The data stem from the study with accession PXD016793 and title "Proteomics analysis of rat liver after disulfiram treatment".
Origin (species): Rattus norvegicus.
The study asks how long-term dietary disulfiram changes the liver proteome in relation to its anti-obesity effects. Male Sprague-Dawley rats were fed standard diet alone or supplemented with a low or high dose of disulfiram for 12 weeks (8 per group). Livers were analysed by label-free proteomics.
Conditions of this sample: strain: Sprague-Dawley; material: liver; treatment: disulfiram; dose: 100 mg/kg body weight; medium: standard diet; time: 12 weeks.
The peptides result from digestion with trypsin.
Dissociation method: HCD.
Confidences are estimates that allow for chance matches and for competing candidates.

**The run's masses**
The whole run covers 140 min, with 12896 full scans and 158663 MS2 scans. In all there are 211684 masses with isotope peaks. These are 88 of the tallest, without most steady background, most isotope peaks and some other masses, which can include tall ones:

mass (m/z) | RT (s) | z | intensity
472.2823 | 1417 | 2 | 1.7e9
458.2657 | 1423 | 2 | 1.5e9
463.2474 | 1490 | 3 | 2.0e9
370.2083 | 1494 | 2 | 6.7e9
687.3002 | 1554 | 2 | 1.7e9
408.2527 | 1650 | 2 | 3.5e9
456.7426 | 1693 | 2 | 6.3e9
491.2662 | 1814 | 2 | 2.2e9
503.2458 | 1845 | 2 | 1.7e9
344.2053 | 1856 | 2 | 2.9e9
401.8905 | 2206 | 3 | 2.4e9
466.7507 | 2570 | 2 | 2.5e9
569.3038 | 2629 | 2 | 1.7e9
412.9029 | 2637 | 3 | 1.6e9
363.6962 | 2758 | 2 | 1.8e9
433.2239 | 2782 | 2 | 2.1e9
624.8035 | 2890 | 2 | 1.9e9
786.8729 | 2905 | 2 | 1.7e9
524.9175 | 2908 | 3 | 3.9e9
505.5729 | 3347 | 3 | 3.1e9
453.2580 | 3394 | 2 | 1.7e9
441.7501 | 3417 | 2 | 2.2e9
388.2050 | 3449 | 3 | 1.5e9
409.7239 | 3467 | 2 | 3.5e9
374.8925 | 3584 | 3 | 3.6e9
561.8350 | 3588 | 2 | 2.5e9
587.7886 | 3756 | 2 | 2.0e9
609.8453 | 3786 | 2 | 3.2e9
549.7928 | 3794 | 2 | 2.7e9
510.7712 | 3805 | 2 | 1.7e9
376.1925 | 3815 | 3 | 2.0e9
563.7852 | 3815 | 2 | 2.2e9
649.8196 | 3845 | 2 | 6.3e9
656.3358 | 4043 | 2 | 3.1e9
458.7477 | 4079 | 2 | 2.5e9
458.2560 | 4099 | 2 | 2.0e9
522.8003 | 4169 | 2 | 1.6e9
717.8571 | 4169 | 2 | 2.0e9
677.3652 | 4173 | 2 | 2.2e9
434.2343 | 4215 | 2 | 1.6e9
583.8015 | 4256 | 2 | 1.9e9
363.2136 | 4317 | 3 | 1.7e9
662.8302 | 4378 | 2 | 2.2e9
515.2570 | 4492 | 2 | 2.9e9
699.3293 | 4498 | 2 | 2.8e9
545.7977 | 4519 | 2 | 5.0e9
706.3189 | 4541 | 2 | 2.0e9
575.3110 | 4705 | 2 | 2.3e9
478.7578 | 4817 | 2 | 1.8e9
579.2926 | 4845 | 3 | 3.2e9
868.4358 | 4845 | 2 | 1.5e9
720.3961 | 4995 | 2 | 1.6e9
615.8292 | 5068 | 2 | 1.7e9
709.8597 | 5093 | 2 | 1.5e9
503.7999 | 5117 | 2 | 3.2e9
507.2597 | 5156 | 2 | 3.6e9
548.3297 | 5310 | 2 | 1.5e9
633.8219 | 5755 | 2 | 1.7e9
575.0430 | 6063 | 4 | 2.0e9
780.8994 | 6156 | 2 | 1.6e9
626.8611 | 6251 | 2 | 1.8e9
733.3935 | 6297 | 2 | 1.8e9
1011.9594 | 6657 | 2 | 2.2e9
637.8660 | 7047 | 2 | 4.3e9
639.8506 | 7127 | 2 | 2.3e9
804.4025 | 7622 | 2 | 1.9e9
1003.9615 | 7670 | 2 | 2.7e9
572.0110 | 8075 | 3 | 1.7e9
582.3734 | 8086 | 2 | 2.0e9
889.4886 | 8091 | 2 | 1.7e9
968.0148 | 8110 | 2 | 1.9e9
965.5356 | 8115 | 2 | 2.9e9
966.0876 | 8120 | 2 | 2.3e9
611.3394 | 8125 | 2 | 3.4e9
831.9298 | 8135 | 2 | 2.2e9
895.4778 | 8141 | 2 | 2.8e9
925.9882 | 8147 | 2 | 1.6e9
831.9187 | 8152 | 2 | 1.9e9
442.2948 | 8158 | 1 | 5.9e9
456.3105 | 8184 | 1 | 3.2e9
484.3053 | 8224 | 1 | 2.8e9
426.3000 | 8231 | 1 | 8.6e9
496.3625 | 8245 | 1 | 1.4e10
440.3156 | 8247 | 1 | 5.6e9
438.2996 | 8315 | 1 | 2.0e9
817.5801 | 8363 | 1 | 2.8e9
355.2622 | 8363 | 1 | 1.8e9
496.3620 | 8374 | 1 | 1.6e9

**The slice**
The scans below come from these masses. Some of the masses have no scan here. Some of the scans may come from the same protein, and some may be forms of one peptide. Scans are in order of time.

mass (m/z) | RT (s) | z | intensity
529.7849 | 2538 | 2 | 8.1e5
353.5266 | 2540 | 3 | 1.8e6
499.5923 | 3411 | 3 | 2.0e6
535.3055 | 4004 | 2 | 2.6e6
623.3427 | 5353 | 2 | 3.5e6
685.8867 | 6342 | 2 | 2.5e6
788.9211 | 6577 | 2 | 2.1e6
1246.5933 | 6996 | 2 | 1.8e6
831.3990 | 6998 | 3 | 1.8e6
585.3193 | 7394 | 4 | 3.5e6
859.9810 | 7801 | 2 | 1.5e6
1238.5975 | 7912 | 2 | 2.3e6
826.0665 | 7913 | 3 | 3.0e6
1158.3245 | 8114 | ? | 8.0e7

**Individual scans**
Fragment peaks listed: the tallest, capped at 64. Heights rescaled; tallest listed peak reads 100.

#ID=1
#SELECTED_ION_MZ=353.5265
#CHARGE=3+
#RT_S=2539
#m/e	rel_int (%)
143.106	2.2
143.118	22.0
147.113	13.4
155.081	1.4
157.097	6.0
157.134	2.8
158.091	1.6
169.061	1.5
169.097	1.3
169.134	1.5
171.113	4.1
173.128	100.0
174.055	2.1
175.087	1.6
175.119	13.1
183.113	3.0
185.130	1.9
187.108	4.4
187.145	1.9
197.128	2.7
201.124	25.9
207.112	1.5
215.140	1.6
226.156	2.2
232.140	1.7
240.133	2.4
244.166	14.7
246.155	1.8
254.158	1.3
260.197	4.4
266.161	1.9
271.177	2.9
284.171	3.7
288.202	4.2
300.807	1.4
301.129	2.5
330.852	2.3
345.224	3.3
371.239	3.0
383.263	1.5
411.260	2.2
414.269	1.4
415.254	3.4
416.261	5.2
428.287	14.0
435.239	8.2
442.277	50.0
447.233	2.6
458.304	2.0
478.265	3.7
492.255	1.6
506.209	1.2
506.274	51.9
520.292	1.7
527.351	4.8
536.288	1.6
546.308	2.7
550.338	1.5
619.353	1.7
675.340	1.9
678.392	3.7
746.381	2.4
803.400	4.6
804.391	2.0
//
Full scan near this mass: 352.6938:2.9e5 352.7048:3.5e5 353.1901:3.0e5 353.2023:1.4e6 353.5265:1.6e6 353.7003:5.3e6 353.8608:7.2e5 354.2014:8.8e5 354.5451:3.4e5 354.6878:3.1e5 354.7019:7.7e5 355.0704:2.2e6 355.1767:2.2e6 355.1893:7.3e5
Possible sequences:
1) GVVGAEVYHK | fairly confident
Fragment annotation: 147.113 = y1; 157.097 = b2; 803.400 = y7; 284.171 = y2; 546.308 = y4; 447.233 = y3; 746.381 = y6; 266.161 = y2-H2O; 675.340 = y5

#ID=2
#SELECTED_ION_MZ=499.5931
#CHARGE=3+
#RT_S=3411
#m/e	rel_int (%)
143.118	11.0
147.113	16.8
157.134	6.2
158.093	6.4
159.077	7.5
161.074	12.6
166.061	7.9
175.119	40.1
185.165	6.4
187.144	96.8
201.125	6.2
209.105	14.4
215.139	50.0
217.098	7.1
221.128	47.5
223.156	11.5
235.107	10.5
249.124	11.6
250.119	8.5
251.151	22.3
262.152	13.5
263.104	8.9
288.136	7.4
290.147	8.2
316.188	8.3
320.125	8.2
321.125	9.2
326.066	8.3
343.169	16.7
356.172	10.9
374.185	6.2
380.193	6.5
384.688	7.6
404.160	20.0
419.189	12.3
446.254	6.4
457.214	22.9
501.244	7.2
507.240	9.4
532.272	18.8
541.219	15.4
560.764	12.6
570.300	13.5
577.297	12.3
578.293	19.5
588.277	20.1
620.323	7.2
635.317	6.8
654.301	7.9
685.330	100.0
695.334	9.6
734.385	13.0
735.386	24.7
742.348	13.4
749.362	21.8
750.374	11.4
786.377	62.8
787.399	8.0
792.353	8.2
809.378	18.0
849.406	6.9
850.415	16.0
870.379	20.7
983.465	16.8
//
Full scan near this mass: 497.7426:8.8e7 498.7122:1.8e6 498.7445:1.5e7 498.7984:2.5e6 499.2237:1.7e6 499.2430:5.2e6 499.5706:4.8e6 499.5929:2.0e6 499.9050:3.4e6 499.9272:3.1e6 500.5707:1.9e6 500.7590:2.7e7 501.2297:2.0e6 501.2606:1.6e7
Possible sequences:
1) GRQDLC(cam)QLEHIK | fairly confident
Fragment annotation: 457.214 = b4; 578.293 = y9++; 147.113 = y1; 570.300 = b5

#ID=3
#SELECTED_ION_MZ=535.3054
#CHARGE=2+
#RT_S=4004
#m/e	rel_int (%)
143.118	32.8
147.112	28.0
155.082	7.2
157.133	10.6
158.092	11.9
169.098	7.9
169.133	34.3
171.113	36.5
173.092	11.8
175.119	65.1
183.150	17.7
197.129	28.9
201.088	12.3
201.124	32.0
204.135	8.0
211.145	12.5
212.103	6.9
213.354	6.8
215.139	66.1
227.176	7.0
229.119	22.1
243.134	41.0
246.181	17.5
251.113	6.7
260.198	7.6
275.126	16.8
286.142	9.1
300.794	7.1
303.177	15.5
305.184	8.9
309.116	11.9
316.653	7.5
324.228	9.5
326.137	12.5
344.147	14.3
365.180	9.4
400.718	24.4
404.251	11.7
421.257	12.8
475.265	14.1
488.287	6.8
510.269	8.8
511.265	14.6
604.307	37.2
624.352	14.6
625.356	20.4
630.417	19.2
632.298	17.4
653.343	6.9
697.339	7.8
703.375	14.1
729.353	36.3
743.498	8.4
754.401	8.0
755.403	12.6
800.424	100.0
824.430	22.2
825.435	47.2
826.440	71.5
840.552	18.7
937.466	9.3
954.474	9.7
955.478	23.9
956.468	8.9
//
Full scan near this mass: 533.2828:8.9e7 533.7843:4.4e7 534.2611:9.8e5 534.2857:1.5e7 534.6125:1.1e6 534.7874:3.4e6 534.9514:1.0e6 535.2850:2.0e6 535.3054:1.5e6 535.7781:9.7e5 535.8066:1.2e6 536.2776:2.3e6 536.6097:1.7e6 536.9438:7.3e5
Possible sequences:
1) GLVPVEQATR | confident
Fragment annotation: 800.424 = y7; 175.119 = y1; 604.307 = y5; 171.113 = b2; 143.118 = a2; 400.718 = y7++; 475.265 = y4; 703.375 = y6; 158.092 = y1-NH3

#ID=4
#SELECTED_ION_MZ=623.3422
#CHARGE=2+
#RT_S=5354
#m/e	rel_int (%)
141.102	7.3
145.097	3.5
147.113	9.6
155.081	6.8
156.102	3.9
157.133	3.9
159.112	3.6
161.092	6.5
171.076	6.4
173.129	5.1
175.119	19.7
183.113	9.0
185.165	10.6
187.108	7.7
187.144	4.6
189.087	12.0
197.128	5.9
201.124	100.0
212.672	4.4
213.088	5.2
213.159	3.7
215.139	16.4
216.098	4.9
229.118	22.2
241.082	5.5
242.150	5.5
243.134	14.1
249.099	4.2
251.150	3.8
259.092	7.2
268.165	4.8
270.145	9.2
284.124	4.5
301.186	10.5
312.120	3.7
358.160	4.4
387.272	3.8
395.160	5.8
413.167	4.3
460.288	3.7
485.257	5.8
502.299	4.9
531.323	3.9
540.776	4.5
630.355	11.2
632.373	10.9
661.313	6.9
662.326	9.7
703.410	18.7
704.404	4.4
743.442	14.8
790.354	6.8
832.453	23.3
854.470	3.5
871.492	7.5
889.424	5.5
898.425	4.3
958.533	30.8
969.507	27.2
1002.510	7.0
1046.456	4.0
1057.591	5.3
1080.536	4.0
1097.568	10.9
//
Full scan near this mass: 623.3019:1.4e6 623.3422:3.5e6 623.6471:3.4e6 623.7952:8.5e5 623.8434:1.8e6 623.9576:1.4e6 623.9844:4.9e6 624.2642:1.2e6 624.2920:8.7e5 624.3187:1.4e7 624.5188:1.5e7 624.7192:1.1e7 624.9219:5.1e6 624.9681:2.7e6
Possible sequences:
1) TSVSQLQDIVR | confident
Fragment annotation: 958.533 = y8; 175.119 = y1; 743.442 = y6; 189.087 = b2; 630.355 = y5; 270.145 = b3-H2O; 161.092 = a2; 171.076 = b2-H2O; 1057.591 = y9; 502.299 = y4; 387.272 = y3; 854.470 = y7-NH3

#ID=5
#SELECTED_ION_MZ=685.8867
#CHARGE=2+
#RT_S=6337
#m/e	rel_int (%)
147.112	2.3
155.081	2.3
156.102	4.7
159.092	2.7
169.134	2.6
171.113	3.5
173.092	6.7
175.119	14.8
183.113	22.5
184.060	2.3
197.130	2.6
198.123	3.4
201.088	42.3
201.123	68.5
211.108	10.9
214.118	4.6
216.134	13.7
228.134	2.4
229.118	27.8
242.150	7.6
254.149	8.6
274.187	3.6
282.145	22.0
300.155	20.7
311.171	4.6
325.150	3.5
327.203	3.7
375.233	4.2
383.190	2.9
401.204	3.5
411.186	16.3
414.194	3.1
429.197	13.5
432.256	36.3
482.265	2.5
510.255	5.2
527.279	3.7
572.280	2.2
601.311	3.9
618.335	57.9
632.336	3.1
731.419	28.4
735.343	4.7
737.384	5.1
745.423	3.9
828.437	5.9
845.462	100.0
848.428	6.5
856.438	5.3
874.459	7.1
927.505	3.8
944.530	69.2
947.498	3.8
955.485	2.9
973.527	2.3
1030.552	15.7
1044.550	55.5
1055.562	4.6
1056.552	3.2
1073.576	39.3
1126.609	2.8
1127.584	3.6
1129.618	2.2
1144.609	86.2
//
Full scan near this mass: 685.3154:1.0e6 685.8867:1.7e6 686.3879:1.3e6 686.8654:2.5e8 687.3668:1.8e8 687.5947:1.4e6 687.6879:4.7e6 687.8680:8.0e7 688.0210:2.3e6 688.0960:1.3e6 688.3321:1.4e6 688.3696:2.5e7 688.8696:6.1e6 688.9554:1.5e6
Possible sequences:
1) AGLVGVELSEQLR | fairly confident
Fragment annotation: 1030.552 = y9; 175.119 = y1; 242.150 = b3; 874.459 = y7; 745.423 = y6; 632.336 = y5; 973.527 = y8; 1129.618 = y10
Another precursor seems to contribute: EVAEVNLWGTVR/2 at m/z 686.87, with 229.118 = b2; 274.187 = y2; 300.155 = b3; 375.233 = y3; 429.197 = b4; 432.256 = y4; 618.335 = y5; 731.419 = y6; 845.462 = y7; 944.530 = y8; 1073.576 = y9; 1144.609 = y10

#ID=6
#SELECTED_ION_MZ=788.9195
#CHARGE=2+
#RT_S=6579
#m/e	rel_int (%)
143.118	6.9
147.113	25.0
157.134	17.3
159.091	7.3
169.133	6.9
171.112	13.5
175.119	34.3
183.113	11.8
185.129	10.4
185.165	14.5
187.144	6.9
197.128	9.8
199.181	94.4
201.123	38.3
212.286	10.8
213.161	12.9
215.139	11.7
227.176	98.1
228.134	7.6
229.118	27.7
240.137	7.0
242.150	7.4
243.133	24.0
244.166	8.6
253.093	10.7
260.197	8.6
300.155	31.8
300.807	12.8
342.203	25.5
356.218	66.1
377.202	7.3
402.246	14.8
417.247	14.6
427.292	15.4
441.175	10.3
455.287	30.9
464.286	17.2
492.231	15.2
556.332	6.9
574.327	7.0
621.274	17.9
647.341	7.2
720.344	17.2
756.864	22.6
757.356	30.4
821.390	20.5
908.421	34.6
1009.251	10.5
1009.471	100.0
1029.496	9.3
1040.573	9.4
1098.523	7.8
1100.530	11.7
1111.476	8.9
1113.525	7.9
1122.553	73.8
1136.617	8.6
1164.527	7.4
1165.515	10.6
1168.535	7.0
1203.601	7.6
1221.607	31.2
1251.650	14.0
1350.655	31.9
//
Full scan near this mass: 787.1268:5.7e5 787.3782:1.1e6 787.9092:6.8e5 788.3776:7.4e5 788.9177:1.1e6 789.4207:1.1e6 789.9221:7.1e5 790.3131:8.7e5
Possible sequences:
1) LLEVITSTVEDTEK | confident
Fragment annotation: 1009.471 = y9; 227.176 = b2; 199.181 = a2; 1122.553 = y10; 356.218 = b3; 201.123 = int(TV); 908.421 = y8; 1350.655 = y12; 455.287 = b4; 229.118 = int(EV); 342.203 = int(LEV); 147.113 = y1; 243.133 = int(LE); 821.390 = y7; 621.274 = y5; 720.344 = y6; 427.292 = a4; 492.231 = y4; 185.165 = int(VI-CO); 213.161 = int(VI); 183.113 = int(TV-H2O); 215.139 = int(IT); 197.128 = int(IT-H2O); 1203.601 = y11-H2O; 377.202 = y3; 187.144 = int(IT-CO)

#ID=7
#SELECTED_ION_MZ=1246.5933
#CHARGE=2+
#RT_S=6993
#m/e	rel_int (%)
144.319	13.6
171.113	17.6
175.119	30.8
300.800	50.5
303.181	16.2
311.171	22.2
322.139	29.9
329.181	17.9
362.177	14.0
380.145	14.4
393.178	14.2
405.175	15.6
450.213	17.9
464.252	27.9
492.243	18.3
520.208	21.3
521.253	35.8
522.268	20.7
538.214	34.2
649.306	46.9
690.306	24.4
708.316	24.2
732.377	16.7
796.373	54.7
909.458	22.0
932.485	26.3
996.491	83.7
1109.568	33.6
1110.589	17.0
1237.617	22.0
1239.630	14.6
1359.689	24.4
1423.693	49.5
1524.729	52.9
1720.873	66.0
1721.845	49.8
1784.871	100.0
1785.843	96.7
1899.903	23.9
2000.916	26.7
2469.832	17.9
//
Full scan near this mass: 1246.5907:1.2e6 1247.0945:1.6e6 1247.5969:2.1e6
Possible sequences:
1) AVTGYTDPYTGEQISLFQAM(ox)QR | confident
Fragment annotation: 1784.871 = y15; 996.491 = y8; 796.373 = y6; 1524.729 = y13; 1423.693 = y12; 649.306 = y5; 521.253 = y4; 1109.568 = y9; 175.119 = y1; 322.139 = int(TGY); 464.252 = a5; 2000.916 = y17; 932.485 = y8-CH4SO; 690.306 = b7-H2O; 1359.689 = y12-CH4SO; 708.316 = b7; 1899.903 = y16; 311.171 = b4-H2O; 909.458 = y7; 1237.617 = y10; 492.243 = b5; 329.181 = b4; 450.213 = y3; 171.113 = b2; 732.377 = y6-CH4SO; 303.181 = y2; 380.145 = int(YTD)

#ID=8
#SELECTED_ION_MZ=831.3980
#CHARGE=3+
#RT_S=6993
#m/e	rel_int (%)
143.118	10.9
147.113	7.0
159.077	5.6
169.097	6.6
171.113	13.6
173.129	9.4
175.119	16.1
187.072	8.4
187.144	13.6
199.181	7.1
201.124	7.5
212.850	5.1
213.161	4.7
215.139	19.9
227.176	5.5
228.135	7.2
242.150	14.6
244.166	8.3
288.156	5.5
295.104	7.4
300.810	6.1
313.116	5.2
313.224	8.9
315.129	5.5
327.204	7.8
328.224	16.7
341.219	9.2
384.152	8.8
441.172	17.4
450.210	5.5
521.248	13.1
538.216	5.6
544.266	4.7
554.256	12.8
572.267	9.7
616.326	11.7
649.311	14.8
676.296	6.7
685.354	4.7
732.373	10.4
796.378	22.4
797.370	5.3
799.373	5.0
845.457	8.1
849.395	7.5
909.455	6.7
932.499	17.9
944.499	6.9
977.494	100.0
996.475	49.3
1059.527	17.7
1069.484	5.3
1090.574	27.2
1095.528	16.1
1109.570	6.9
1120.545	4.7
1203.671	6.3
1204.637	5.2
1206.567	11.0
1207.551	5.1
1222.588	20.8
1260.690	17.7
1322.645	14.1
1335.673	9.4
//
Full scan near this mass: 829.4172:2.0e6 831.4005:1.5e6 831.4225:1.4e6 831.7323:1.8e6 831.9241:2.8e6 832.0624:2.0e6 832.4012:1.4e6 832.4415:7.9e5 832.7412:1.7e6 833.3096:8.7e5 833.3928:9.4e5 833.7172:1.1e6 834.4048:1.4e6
The same neutral mass as scan 7, at another charge and at about the same time. Shared peaks include scan 7's y1, y3, y4, y5, y6, y7, y8 and y9.
Possible sequences:
1) AVTGYTDPYTGEQISLFQAM(ox)QR | fairly confident
Fragment annotation: 996.475 = y8; 796.378 = y6; 932.499 = y8-CH4SO; 175.119 = y1; 649.311 = y5; 171.113 = b2; 521.248 = y4; 143.118 = a2; 732.373 = y6-CH4SO; 244.166 = a3; 845.457 = y7-CH4SO; 1109.570 = y9; 909.455 = y7; 676.296 = int(PYTGEQ); 315.129 = int(GEQ); 450.210 = y3; 1069.484 = b10
Another precursor seems to contribute: EGGSAGLIPSQFLEEK/2 at m/z 831.43, with 147.113 = y1; 187.072 = b2; 572.267 = b7; 685.354 = b8; 977.494 = y8; 1090.574 = y9

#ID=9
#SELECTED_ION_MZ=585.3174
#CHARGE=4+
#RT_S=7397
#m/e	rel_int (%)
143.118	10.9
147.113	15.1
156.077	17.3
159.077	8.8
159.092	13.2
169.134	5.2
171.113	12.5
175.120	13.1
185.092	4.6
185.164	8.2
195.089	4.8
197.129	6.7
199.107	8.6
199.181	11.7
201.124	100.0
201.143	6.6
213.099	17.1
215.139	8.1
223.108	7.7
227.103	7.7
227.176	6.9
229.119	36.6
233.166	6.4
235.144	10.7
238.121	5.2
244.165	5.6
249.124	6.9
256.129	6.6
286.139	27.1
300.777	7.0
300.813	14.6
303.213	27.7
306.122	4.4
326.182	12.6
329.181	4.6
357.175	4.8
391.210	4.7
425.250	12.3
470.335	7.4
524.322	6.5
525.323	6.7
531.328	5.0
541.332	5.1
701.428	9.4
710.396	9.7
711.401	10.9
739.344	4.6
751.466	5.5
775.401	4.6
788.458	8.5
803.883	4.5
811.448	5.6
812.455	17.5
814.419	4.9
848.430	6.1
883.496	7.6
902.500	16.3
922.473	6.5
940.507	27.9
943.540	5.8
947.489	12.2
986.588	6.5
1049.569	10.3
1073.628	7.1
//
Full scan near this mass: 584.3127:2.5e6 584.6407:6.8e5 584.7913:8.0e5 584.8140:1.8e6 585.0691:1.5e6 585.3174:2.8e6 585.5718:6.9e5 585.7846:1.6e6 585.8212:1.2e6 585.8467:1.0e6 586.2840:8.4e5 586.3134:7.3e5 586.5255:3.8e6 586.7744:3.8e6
Possible sequences:
1) VPGIHGDVTAVELFNSGILDKR with an M+1 precursor | fairly confident
Fragment annotation: 303.213 = y2; 902.500 = y8; 175.120 = y1; 947.489 = b10; 1049.569 = y9; 701.428 = y6; 788.458 = y7; 197.129 = b2; 169.134 = a2; 531.328 = y4; 775.401 = b8

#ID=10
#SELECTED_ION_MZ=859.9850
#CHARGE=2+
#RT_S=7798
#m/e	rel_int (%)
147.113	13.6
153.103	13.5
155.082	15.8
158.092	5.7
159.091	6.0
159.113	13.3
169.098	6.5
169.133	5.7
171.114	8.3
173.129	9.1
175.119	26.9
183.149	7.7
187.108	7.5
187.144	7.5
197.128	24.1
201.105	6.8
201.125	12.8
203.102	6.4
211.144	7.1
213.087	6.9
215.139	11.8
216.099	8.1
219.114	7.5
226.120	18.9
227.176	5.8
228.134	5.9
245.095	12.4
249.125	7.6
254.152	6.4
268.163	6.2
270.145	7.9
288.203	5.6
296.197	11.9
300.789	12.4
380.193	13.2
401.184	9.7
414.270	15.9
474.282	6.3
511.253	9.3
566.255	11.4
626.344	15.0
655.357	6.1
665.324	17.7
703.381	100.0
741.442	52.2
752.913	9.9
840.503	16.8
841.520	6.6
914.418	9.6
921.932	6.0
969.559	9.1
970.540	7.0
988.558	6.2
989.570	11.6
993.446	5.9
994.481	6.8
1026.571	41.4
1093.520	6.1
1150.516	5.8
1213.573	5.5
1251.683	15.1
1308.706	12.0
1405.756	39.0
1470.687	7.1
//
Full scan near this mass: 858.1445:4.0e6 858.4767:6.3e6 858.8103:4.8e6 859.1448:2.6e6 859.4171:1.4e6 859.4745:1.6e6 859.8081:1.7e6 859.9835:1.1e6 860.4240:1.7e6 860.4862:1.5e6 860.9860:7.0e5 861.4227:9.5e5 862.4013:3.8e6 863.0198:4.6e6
Possible sequences:
1) ITVPGPQGEVPAVWLR | confident
Fragment annotation: 703.381 = y13++; 741.442 = y6; 1026.571 = y9; 1405.756 = y13; 175.119 = y1; 197.128 = b2-H2O; 226.120 = int(PQ); 840.503 = y7; 155.082 = int(PG); 1251.683 = y11; 626.344 = y11++; 380.193 = int(PGPQ); 201.125 = int(TV); 1308.706 = y12; 296.197 = b3-H2O; 215.139 = b2; 566.255 = int(PGPQGE); 752.913 = y14++; 511.253 = int(PQGEV); 173.129 = int(TV-CO); 969.559 = y8; 171.114 = int(AV); 187.144 = a2; 169.098 = int(PA); 254.152 = int(VPG); 474.282 = y3; 268.163 = int(VPA); 159.091 = W immonium; 158.092 = y1-NH3; 288.203 = y2

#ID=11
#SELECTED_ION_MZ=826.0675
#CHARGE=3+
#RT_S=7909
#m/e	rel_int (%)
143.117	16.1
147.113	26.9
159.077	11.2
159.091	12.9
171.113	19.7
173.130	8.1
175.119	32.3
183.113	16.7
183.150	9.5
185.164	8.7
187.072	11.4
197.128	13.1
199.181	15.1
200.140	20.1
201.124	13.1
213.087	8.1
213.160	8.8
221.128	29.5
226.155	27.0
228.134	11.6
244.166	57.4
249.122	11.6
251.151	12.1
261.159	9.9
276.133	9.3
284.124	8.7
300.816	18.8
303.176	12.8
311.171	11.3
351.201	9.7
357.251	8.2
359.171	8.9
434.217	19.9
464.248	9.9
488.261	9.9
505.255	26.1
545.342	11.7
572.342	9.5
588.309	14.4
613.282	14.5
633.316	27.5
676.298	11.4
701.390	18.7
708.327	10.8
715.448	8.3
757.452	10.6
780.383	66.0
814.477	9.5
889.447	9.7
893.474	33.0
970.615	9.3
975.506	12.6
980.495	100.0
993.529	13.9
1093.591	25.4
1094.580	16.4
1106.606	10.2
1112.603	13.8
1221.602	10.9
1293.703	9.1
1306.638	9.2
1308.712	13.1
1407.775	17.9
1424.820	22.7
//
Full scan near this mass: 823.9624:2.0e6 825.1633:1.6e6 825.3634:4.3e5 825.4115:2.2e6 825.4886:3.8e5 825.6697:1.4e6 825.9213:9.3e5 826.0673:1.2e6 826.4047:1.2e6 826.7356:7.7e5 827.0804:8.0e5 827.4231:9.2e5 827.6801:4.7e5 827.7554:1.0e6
Against scan 7, this peptide measures about 15.99 Da lighter. The peaks in common include that scan's b2, b7, y1 and y2. Shifted by that mass: that scan's y3 to 434.217, y4 to 505.255, y5 to 633.316, y6 to 780.383, y7 to 893.474.
Possible sequences:
1) AVTGYTDPYTGEQISLFQAMQR | confident
Fragment annotation: 980.495 = y8; 780.383 = y6; 244.166 = a3; 893.474 = y7; 175.119 = y1; 633.316 = y5; 505.255 = y4; 1093.591 = y9; 434.217 = y3; 171.113 = b2; 183.113 = int(VT-H2O); 143.117 = a2; 201.124 = int(VT); 303.176 = y2; 676.298 = int(PYTGEQ); 187.072 = int(GE); 311.171 = b4-H2O; 159.077 = int(TG); 708.327 = b7; 261.159 = int(LF); 276.133 = int(FQ); 213.087 = int(DP); 173.130 = int(VT-CO)

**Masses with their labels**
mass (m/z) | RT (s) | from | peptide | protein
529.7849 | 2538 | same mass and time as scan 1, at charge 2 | GVVGAEVYHK | Eppk1
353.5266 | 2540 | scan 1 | GVVGAEVYHK | Eppk1
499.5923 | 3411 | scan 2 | GRQDLC(cam)QLEHIK | Eppk1
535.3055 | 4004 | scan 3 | GLVPVEQATR | Eppk1
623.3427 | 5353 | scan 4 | TSVSQLQDIVR | Eppk1
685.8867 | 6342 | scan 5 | AGLVGVELSEQLR | Eppk1
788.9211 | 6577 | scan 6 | LLEVITSTVEDTEK | Eppk1
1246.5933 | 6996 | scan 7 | AVTGYTDPYTGEQISLFQAM(ox)QR | Eppk1
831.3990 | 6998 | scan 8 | AVTGYTDPYTGEQISLFQAM(ox)QR | Eppk1
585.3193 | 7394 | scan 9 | VPGIHGDVTAVELFNSGILDKR with an M+1 precursor | Eppk1
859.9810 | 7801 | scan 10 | ITVPGPQGEVPAVWLR | Eppk1
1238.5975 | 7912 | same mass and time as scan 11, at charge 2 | AVTGYTDPYTGEQISLFQAMQR | Eppk1
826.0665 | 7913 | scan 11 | AVTGYTDPYTGEQISLFQAMQR | Eppk1
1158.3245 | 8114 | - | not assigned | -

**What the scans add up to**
- Scans 1, 2, 3, 4, 5, 6, 7, 8, 9, 10 and 11: 9 peptides of Epiplakin 1 (Eppk1, A0A8I6AHY5). These scans cover residues 999-1008, 1037-1046, 1178-1188, 1202-1217, 1314-1326, 1656-1677, 1835-1848, 1855-1876 and 1887-1898 of its 4488 residues.